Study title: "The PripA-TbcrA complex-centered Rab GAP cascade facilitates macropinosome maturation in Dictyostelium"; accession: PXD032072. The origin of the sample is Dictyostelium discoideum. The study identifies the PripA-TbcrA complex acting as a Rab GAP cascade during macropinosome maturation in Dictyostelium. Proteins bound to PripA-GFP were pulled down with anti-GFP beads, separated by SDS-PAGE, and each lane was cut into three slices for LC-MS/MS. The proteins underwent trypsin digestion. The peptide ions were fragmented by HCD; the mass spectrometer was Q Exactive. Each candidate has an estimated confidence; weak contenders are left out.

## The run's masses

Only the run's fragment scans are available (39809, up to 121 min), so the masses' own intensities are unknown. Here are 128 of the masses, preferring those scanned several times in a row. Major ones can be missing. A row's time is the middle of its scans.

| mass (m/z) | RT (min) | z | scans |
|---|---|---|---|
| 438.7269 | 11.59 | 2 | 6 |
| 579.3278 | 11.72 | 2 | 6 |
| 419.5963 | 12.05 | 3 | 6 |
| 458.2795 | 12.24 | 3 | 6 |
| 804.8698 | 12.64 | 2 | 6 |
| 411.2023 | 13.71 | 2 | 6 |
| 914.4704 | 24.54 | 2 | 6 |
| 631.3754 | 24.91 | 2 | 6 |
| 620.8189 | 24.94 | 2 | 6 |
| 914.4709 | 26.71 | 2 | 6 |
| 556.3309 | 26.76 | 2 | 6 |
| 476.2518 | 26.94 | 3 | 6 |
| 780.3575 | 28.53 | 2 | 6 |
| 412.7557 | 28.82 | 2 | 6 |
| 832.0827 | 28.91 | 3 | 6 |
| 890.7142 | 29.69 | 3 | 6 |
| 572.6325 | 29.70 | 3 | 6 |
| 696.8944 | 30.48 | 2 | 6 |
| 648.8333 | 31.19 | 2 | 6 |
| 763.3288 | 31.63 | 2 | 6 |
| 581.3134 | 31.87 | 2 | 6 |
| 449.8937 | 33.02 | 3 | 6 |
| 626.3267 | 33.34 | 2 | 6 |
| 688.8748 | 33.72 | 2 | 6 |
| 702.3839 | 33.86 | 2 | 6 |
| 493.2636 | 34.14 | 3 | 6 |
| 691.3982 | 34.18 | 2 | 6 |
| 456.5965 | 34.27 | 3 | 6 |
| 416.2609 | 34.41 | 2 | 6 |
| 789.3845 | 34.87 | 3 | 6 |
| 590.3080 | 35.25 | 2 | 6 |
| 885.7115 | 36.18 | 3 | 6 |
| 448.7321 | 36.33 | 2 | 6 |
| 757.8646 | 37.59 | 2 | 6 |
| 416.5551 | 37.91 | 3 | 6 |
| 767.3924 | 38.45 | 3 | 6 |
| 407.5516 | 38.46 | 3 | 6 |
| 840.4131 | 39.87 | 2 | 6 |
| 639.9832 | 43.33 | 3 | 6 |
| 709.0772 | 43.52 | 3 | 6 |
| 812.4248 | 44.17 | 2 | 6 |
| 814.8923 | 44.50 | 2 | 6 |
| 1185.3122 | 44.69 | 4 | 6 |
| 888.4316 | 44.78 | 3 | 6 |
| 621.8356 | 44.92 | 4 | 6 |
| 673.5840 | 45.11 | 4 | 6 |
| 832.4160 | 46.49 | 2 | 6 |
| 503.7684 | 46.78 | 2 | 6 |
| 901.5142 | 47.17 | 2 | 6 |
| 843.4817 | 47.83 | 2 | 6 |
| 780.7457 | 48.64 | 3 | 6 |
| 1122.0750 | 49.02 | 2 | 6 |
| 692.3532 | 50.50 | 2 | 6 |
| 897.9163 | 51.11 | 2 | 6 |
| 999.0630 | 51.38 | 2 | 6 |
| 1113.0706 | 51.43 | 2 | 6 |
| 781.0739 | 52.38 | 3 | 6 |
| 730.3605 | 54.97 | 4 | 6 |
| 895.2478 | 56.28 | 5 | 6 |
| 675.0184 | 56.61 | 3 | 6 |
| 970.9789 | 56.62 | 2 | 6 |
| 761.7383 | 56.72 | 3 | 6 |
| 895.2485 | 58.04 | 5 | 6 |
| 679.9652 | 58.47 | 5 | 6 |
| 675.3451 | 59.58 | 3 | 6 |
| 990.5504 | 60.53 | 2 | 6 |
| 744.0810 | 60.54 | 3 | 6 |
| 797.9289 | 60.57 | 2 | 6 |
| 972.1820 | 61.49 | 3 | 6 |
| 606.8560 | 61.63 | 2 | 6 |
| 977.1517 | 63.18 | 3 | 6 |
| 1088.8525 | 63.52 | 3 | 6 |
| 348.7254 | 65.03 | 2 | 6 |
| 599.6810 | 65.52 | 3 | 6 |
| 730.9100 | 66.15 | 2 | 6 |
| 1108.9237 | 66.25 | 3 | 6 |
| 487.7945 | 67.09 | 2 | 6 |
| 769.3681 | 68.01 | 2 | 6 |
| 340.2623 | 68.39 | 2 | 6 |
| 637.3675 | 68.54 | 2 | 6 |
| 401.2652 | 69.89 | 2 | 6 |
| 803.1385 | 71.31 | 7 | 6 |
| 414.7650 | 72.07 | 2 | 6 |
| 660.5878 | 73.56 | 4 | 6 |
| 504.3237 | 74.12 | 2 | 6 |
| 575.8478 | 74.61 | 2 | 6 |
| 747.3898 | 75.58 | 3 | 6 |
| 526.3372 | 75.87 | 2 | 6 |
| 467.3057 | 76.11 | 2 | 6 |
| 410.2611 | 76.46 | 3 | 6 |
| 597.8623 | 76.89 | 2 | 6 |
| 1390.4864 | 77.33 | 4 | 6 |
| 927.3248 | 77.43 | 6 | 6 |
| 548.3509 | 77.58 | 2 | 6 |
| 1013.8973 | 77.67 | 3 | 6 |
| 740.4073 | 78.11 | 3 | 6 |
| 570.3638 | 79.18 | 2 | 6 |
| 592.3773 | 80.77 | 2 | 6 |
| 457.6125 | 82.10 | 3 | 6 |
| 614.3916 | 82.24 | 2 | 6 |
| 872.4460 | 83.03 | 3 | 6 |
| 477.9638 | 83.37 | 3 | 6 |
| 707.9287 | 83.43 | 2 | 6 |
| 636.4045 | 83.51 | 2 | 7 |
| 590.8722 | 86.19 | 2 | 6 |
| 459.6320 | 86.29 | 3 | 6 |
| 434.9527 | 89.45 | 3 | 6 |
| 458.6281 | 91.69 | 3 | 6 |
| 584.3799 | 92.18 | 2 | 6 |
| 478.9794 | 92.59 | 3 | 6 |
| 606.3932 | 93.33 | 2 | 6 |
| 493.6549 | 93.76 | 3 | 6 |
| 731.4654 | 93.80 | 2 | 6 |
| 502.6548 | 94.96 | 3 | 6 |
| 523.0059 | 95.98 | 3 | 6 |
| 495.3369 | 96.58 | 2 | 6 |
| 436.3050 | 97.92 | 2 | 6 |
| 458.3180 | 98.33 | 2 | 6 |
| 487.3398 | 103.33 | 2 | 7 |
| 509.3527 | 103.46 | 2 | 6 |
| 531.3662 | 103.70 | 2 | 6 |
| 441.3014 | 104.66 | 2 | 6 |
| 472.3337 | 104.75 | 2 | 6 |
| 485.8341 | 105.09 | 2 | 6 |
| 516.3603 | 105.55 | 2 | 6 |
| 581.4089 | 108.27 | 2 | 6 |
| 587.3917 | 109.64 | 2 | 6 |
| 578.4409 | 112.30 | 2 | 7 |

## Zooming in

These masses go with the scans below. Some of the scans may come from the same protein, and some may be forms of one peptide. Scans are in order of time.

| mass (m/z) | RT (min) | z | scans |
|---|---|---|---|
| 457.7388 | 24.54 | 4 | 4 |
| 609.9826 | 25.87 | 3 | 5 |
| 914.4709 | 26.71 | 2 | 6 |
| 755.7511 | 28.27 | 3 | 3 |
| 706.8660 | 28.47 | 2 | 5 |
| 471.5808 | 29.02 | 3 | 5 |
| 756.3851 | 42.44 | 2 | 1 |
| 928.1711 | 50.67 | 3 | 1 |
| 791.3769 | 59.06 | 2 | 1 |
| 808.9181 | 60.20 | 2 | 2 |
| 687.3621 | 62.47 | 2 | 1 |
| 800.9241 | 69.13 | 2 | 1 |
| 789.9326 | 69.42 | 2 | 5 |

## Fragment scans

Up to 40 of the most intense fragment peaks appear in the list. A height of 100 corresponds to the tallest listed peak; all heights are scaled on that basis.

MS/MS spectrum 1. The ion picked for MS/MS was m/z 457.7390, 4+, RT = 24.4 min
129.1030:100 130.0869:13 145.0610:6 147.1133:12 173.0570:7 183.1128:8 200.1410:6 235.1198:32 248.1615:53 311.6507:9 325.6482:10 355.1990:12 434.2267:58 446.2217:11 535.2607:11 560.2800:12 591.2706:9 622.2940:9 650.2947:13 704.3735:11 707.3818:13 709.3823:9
ID: DGDKPHIQVEFKGETK
Est. probability: 0.90
Other possibilities: none
From: Heat shock cognate 70 kDa protein 1 (hspB, P36415)
Fragment annotation:
y1-H2O: 129.10
y1-NH3: 130.09
a2: 145.06
y1: 147.11
b2: 173.06
int(PH): 235.12
y2: 248.16
b6²⁺: 325.65
y6²⁺: 355.20
y4: 434.23
b8²⁺: 446.22
b10²⁺: 560.28
a6: 622.29
b6: 650.29
int(PHIQVE): 704.37
y6: 709.38

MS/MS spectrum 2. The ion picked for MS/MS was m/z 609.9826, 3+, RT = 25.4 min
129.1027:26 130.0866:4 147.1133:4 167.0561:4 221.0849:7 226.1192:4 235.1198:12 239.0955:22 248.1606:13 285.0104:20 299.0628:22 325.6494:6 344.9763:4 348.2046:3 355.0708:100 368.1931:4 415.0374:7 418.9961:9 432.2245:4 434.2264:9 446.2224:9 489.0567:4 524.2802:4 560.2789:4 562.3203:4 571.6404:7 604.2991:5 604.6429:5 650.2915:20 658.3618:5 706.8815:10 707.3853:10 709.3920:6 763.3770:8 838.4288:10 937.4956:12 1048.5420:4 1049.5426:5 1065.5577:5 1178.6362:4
Same neutral mass as scan 1, at another charge. Recurring here: that scan's b6, b6²⁺, b8²⁺, b10²⁺, y1, y2, y4 and y6.
ID: DGDKPHIQVEFKGETK
Est. probability: 0.99
Other possibilities: none
From: Heat shock cognate 70 kDa protein 1 (hspB, P36415)
Fragment annotation:
y1-H2O: 129.10
y1-NH3: 130.09
y1: 147.11
y2: 248.16
b6²⁺: 325.65
int(PHI): 348.20
y4: 434.23
b8²⁺: 446.22
y9-H2O²⁺: 524.28
b10²⁺: 560.28
y5: 562.32
y15³⁺: 571.64
p-NH3³⁺: 604.30
b6: 650.29
y11²⁺: 658.36
y12²⁺: 706.88
y12²⁺ iso1: 707.39
y6: 709.39
b7: 763.38
y7: 838.43
y8: 937.50
y9-NH3: 1048.54
y9-NH3 iso1: 1049.54
y9: 1065.56
y10: 1178.64

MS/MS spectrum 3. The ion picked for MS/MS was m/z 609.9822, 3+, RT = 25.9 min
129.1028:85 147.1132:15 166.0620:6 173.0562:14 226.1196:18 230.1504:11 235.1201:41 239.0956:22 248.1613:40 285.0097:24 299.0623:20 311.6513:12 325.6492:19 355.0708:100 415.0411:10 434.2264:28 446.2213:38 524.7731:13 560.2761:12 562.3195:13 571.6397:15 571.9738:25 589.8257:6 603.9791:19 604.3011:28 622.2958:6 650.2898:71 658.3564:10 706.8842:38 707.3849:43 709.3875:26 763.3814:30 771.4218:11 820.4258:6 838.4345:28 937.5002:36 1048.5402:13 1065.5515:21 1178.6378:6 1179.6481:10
The same precursor as scan 2. The peaks in common include that scan's y6, y7, y8, y9, y10, y11²⁺, y12²⁺ and y15³⁺.
ID: DGDKPHIQVEFKGETK
Est. probability: 0.99
Other possibilities: none
From: Heat shock cognate 70 kDa protein 1 (hspB, P36415)
Fragment annotation:
y1-H2O: 129.10
y1: 147.11
b2: 173.06
y2-H2O: 230.15
int(PH): 235.12
y2: 248.16
b6²⁺: 325.65
y4: 434.23
b8²⁺: 446.22
y9-NH3²⁺: 524.77
b10²⁺: 560.28
y5: 562.32
y15³⁺: 571.64
y15³⁺ iso1: 571.97
y10²⁺: 589.83
p-H2O³⁺: 603.98
p-NH3³⁺: 604.30
a6: 622.30
b6: 650.29
y11²⁺: 658.36
y12²⁺: 706.88
y12²⁺ iso1: 707.38
y6: 709.39
b7: 763.38
y7-H2O: 820.43
y7: 838.43
y8: 937.50
y9-NH3: 1048.54
y9: 1065.55
y10: 1178.64

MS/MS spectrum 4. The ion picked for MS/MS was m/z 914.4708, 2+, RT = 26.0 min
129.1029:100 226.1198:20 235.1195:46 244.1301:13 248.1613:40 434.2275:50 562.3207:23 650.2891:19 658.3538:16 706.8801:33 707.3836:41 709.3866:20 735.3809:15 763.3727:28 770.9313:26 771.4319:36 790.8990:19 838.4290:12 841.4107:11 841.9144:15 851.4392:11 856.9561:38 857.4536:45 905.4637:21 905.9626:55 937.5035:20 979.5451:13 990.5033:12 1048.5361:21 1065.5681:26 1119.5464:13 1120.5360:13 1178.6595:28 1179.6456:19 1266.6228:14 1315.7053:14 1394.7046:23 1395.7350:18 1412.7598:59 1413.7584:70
Same neutral mass as scan 1, in a different charge state, but 2 min later. Shared peaks include scan 1's b6, y2, y4 and y6.
ID: DGDKPHIQVEFKGETK
Est. probability: 0.99
Other possibilities: none
From: Heat shock cognate 70 kDa protein 1 (hspB, P36415)
Fragment annotation:
y1-H2O: 129.10
int(PH): 235.12
int(DK): 244.13
y2: 248.16
y4: 434.23
y5: 562.32
b6: 650.29
y11²⁺: 658.35
y12²⁺: 706.88
y12²⁺ iso1: 707.38
y6: 709.39
a7: 735.38
b7: 763.37
y13²⁺: 770.93
y13²⁺ iso1: 771.43
b14²⁺: 790.90
y7: 838.43
b15²⁺: 841.41
b15²⁺ iso1: 841.91
y15²⁺: 856.96
y15²⁺ iso1: 857.45
p-H2O²⁺: 905.46
p-NH3²⁺: 905.96
y8: 937.50
b9: 990.50
y9-NH3: 1048.54
y9: 1065.57
b10: 1119.55
y10: 1178.66
b11: 1266.62
y11: 1315.71
b12: 1394.70
y12-NH3: 1395.74
y12: 1412.76
y12 iso1: 1413.76

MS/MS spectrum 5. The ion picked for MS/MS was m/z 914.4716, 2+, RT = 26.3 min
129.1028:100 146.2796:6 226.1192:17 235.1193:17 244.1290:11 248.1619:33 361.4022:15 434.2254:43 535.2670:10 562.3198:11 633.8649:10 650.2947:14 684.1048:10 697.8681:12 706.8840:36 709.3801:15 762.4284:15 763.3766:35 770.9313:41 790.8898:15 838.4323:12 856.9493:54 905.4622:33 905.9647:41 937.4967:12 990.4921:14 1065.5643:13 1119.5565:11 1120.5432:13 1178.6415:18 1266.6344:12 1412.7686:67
Same precursor as scan 4 and at about the same time. The peaks in common include that scan's y7, y8, y9, y10, y12, y12²⁺, y13²⁺ and y15²⁺.
ID: DGDKPHIQVEFKGETK
Est. probability: 0.99
Other possibilities: none
From: Heat shock cognate 70 kDa protein 1 (hspB, P36415)
Fragment annotation:
y1-H2O: 129.10
int(PH): 235.12
int(DK): 244.13
y2: 248.16
y4: 434.23
y5: 562.32
b6: 650.29
b12²⁺: 697.87
y12²⁺: 706.88
y6: 709.38
y13-NH3²⁺: 762.43
b7: 763.38
y13²⁺: 770.93
b14²⁺: 790.89
y7: 838.43
y15²⁺: 856.95
p-H2O²⁺: 905.46
p-NH3²⁺: 905.96
y8: 937.50
b9: 990.49
y9: 1065.56
b10: 1119.56
y10: 1178.64
b11: 1266.63
y12: 1412.77

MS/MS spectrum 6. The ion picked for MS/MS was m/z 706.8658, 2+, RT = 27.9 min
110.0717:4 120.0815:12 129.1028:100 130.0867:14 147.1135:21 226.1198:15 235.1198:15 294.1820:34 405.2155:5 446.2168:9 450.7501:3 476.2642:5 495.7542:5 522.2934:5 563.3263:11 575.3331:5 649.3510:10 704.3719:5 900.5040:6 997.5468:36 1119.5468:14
Compared with scan 3, this peptide measures about 415.21 Da lighter. Recurring here: that scan's b8²⁺ and y1. Moved by the same mass, divided by the ion's charge: that scan's y6 to 294.18 (y2 here), y8 to 522.29 (y4 here), y11²⁺ to 450.75 (y7²⁺ here).
ID: DGDKPHIQVEFK
Est. probability: 0.99
Other possibilities: none
From: Heat shock cognate 70 kDa protein 1 (hspB, P36415)
Fragment annotation:
immonium H: 110.07
immonium F: 120.08
y1-H2O: 129.10
y1-NH3: 130.09
y1: 147.11
int(PH): 235.12
y2: 294.18
y3-H2O: 405.22
b8²⁺: 446.22
y7²⁺: 450.75
int(PHIQ): 476.26
b9²⁺: 495.75
y4: 522.29
y9²⁺: 563.33
int(PHIQV): 575.33
y11²⁺: 649.35
int(PHIQVE): 704.37
y7: 900.50
y8: 997.55
b10: 1119.55

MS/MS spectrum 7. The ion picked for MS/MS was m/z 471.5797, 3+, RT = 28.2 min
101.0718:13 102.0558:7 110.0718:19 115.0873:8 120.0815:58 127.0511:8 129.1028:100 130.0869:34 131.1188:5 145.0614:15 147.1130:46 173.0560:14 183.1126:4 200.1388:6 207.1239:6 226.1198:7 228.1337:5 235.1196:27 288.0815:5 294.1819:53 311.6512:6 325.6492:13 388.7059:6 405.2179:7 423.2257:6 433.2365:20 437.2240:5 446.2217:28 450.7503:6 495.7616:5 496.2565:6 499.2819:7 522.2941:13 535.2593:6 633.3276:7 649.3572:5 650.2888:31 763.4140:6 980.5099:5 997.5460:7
The same neutral mass as scan 6, in a different charge state and at about the same time. Shared peaks include that scan's b8²⁺, b9²⁺, y1, y2, y4, y7²⁺, y8 and y11²⁺.
ID: DGDKPHIQVEFK
Est. probability: 0.99
Other possibilities: none
From: Heat shock cognate 70 kDa protein 1 (hspB, P36415)
Fragment annotation:
immonium Q: 101.07
immonium E: 102.06
immonium H: 110.07
immonium F: 120.08
y1-H2O: 129.10
y1-NH3: 130.09
a2: 145.06
y1: 147.11
b2: 173.06
int(QV-CO): 200.14
int(PH-CO): 207.12
int(QV): 228.13
int(PH): 235.12
b3: 288.08
y2: 294.18
b6²⁺: 325.65
y3-H2O: 405.22
y3: 423.23
y11³⁺: 433.24
b8²⁺: 446.22
y7²⁺: 450.75
b9²⁺: 495.76
y8²⁺: 499.28
y4: 522.29
y5-NH3: 633.33
y11²⁺: 649.36
b6: 650.29
y8-NH3: 980.51
y8: 997.55

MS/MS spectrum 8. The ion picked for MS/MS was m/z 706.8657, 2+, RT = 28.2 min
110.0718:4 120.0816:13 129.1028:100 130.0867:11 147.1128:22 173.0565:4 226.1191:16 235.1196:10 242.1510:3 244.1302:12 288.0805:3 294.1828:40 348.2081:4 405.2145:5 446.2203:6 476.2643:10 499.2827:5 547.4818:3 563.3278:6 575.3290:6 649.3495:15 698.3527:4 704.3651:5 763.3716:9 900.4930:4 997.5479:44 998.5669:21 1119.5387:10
The same precursor as scan 6 and at about the same time. Shared peaks include scan 6's b8²⁺, b10, y1, y2, y7, y8, y9²⁺ and y11²⁺.
ID: DGDKPHIQVEFK
Est. probability: 0.99
Other possibilities: none
From: Heat shock cognate 70 kDa protein 1 (hspB, P36415)
Fragment annotation:
immonium H: 110.07
immonium F: 120.08
y1-H2O: 129.10
y1-NH3: 130.09
y1: 147.11
b2: 173.06
int(PH): 235.12
int(IQ): 242.15
int(DK): 244.13
b3: 288.08
y2: 294.18
y3-H2O: 405.21
b8²⁺: 446.22
int(PHIQ): 476.26
y8²⁺: 499.28
y9²⁺: 563.33
int(PHIQV): 575.33
y11²⁺: 649.35
p-NH3²⁺: 698.35
b7: 763.37
y7: 900.49
y8: 997.55
b10: 1119.54

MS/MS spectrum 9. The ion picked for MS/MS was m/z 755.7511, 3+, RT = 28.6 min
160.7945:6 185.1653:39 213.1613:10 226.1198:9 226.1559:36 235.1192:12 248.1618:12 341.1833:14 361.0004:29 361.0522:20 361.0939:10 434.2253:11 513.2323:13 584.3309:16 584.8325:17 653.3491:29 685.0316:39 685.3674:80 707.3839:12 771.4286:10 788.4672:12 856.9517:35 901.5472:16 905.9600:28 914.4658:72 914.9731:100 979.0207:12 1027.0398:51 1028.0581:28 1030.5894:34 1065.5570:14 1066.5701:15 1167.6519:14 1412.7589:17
Against scan 5, the neutral mass is about 437.30 Da heavier. The peaks in common include that scan's y2, y4, y9, y12 and y15²⁺.
ID: VIPKDGDKPHIQVEFKGETK
Est. probability: 0.90
Other possibilities: none
From: Heat shock cognate 70 kDa protein 1 (hspB, P36415)
Fragment annotation:
a2: 185.17
b2: 213.16
y2: 248.16
int(PKD): 341.18
y4: 434.23
int(PKDGD): 513.23
y18³⁺: 685.03
y18³⁺ iso1: 685.37
y15²⁺: 856.95
y16-NH3²⁺: 905.96
y16²⁺: 914.47
y16²⁺ iso1: 914.97
y18²⁺: 1027.04
y9: 1065.56
y12: 1412.76

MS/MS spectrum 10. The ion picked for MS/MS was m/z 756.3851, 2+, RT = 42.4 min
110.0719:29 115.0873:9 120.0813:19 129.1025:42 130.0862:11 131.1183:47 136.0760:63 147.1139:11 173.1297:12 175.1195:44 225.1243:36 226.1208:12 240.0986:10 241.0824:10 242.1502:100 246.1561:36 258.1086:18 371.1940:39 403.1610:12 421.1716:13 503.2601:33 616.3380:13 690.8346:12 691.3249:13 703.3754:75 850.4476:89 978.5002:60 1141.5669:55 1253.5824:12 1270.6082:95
ID: IQEYQFSIQEAR
Est. probability: 0.99
Other possibilities: none
From: Peroxisomal targeting signal 1 receptor (pex5, Q54MD1)
Fragment annotation:
immonium F: 120.08
immonium Y: 136.08
y1: 175.12
b2-NH3: 225.12
int(QE-H2O): 240.10
b2: 242.15
y2: 246.16
int(QE): 258.11
b3: 371.19
int(QEY-H2O): 403.16
int(QEY): 421.17
y4: 503.26
y5: 616.34
y11-H2O²⁺: 690.83
y11-NH3²⁺: 691.32
y6: 703.38
y7: 850.45
y8: 978.50
y9: 1141.57
y10-NH3: 1253.58
y10: 1270.61

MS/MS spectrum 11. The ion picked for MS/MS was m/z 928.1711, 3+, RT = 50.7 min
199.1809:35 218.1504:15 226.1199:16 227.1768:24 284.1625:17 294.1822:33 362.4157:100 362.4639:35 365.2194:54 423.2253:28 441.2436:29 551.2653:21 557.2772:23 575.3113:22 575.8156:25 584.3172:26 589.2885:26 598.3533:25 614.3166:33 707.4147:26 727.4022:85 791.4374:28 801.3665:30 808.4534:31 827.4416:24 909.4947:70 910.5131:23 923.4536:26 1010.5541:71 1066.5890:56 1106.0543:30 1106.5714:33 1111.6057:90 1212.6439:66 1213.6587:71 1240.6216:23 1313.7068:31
ID: IINKEEPIETVTTTTTTTTTAAVAFK as its M+1 isotope
Est. probability: 0.99
Other possibilities: none
From: Uncharacterized protein (DDB_G0294587, Q1ZXP2)
Fragment annotation:
a2: 199.18
b2: 227.18
y2: 294.18
y3: 365.22
b10-H2O²⁺: 575.31
b10-H2O²⁺ iso1: 575.82
b10²⁺: 584.32
b5: 598.35
y7: 707.41
b6: 727.40
y8-NH3: 791.44
y8: 808.45
b15-NH3²⁺: 827.44
y9: 909.49
y10: 1010.55
b9: 1066.59
y11: 1111.61
y12: 1212.64
y13: 1313.71

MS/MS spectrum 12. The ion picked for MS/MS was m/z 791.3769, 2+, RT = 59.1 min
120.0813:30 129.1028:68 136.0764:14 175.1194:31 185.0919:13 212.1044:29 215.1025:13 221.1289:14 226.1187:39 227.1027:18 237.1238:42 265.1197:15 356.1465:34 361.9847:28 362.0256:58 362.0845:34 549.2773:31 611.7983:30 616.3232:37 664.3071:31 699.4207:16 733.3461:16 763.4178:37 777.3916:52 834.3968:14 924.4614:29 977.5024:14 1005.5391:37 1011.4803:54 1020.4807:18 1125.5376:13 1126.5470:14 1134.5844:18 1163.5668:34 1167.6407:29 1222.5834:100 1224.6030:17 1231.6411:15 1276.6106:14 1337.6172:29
ID: GSVDPNSFLDTWSR as its M+1 isotope
Est. probability: 0.99
Other possibilities: none
From: Peroxisomal targeting signal 1 receptor (pex5, Q54MD1)
Fragment annotation:
immonium F: 120.08
y1: 175.12
b3-H2O: 226.12
y4: 549.28
y10²⁺: 611.80
y5: 664.31
y6: 777.39
y7: 924.46
y9: 1125.54
y9 iso1: 1126.55
y10: 1222.58
y11: 1337.62

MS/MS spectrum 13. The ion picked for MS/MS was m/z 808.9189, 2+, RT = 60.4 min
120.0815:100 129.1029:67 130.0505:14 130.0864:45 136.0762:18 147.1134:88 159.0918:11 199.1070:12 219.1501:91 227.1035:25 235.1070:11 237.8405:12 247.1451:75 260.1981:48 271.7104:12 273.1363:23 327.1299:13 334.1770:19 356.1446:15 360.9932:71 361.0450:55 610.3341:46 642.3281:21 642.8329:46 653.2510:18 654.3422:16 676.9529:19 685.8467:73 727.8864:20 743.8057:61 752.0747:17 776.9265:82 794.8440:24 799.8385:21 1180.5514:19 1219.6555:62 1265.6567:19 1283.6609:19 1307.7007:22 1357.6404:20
ID: VFSPEEISSM(ox)VLLK with a sodium ion in place of a proton (+21.982 Da) (unlocalised)
Est. probability: 0.40
Other possibilities: other (confidence 0.60)
From: Heat shock cognate 70 kDa protein 1 (hspB, P36415), if the peptide is right
Fragment annotation:
immonium F: 120.08
y1-H2O: 129.10
y1-NH3: 130.09
y1: 147.11
a2: 219.15
int(FS): 235.11
b2: 247.15
y2: 260.20
b3: 334.18
y11-CH4SO²⁺: 610.33
y11²⁺: 642.33
y12²⁺: 685.85
b11-CH4SO: 1180.55
y11-CH4SO: 1219.66
y11-H2O: 1265.66
y11: 1283.66
b12: 1357.64

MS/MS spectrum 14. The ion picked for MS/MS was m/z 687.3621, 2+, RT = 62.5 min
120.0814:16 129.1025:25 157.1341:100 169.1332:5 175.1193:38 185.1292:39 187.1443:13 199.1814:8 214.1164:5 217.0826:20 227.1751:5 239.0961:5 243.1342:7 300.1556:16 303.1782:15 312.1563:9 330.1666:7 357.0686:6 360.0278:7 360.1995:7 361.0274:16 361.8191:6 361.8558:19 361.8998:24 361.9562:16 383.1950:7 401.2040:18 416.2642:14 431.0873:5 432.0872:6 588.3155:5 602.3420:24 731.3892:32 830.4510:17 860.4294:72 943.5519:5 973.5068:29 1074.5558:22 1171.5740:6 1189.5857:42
ID: ALDTLEEWLQR
Est. probability: 0.99
Other possibilities: none
From: Peroxisomal targeting signal 1 receptor (pex5, Q54MD1)
Fragment annotation:
a2: 157.13
y1: 175.12
b2: 185.13
int(DT): 217.08
int(LE): 243.13
b3: 300.16
y2: 303.18
int(LDT-H2O): 312.16
int(LDT): 330.17
b4-H2O: 383.20
b4: 401.20
y3: 416.26
y4: 602.34
y5: 731.39
y6: 860.43
y7: 973.51
y8: 1074.56
y9-H2O: 1171.57
y9: 1189.59

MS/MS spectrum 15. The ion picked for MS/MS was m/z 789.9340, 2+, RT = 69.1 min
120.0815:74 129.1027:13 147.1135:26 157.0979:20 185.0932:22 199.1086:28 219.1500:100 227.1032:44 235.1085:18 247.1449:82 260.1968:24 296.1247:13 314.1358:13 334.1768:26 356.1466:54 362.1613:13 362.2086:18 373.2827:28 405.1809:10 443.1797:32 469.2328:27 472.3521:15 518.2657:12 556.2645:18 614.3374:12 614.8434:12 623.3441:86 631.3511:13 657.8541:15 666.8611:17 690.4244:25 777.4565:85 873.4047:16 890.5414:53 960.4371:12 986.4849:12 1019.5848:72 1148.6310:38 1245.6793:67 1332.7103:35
ID: VFSPEEISSMVLLK
Est. probability: 0.99
Other possibilities: none
From: Heat shock cognate 70 kDa protein 1 (hspB, P36415)
Fragment annotation:
immonium F: 120.08
y1-H2O: 129.10
y1: 147.11
int(SP-CO): 157.10
int(SP): 185.09
int(PE-CO): 199.11
a2: 219.15
int(PE): 227.10
int(FS): 235.11
b2: 247.14
y2: 260.20
int(SPE-H2O): 296.12
int(SPE): 314.14
b3: 334.18
int(PEE): 356.15
y3: 373.28
int(SSMV): 405.18
int(SPEE): 443.18
int(PEEI): 469.23
y4: 472.35
int(PEEIS): 556.26
y11-H2O²⁺: 614.34
y11-H2O²⁺ iso1: 614.84
y11²⁺: 623.34
y12-H2O²⁺: 657.85
y12²⁺: 666.86
y6: 690.42
y7: 777.46
y8: 890.54
y9: 1019.58
y10: 1148.63
y11: 1245.68
y12: 1332.71

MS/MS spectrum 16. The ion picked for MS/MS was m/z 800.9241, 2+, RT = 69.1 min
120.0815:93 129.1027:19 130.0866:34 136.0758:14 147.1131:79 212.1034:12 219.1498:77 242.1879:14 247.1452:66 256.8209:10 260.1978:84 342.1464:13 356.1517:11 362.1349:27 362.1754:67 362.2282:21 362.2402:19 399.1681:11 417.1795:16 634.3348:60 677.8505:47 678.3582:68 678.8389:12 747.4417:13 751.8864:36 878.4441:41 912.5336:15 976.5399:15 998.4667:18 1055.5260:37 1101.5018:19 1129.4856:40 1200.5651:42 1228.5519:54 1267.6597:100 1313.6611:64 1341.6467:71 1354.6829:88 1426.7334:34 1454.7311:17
ID: VFSPEEISSMVLLK with a sodium ion in place of a proton (+21.982 Da) (unlocalised)
Est. probability: 0.40
Other possibilities: other (confidence 0.60)
From: Heat shock cognate 70 kDa protein 1 (hspB, P36415), if the peptide is right
Fragment annotation:
immonium F: 120.08
y1-H2O: 129.10
y1-NH3: 130.09
y1: 147.11
a2: 219.15
y2-H2O: 242.19
b2: 247.15
y2: 260.20
y11²⁺: 634.33
y12²⁺: 677.85
y12²⁺ iso1: 678.36
b10: 1129.49
a11: 1200.57
b11: 1228.55
y11: 1267.66
b12: 1341.65
y12: 1354.68
a13: 1426.73
b13: 1454.73

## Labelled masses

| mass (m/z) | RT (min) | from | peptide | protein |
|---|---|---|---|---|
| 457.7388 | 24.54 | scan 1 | DGDKPHIQVEFKGETK | hspB |
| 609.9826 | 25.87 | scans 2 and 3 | DGDKPHIQVEFKGETK | hspB |
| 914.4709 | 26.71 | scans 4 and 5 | DGDKPHIQVEFKGETK | hspB |
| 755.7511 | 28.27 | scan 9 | VIPKDGDKPHIQVEFKGETK | hspB |
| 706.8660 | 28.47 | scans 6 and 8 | DGDKPHIQVEFK | hspB |
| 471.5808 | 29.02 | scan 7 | DGDKPHIQVEFK | hspB |
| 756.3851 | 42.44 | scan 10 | IQEYQFSIQEAR | pex5 |
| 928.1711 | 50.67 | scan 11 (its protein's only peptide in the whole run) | IINKEEPIETVTTTTTTTTTAAVAFK as its M+1 isotope | Uncharacterized protein (Q1ZXP2) (rests on one peptide) |
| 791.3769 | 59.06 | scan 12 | GSVDPNSFLDTWSR as its M+1 isotope | pex5 |
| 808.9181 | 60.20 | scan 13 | VFSPEEISSM(ox)VLLK, carrying a sodium ion in place of a proton (+21.982 Da) at an undetermined site (only a guess) | hspB, if the peptide is right |
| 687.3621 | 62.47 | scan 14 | ALDTLEEWLQR | pex5 |
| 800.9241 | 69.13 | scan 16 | VFSPEEISSMVLLK and a sodium ion in place of a proton (+21.982 Da), position not fixed by the fragments (only a guess) | hspB, if the peptide is right |
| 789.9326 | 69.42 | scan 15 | VFSPEEISSMVLLK | hspB |

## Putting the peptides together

- Scans 1, 2, 3, 4, 5, 6, 7, 8, 9 and 15: 4 peptides of Heat shock cognate 70 kDa protein 1 (hspB, P36415). These scans cover residues 91-124 of its 640 residues. Scans 13 and 16 may belong here too.
- Scans 10, 12 and 14: 3 peptides of Peroxisomal targeting signal 1 receptor (pex5, Q54MD1). These scans cover residues 347-358, 446-456 and 469-482 of its 641 residues.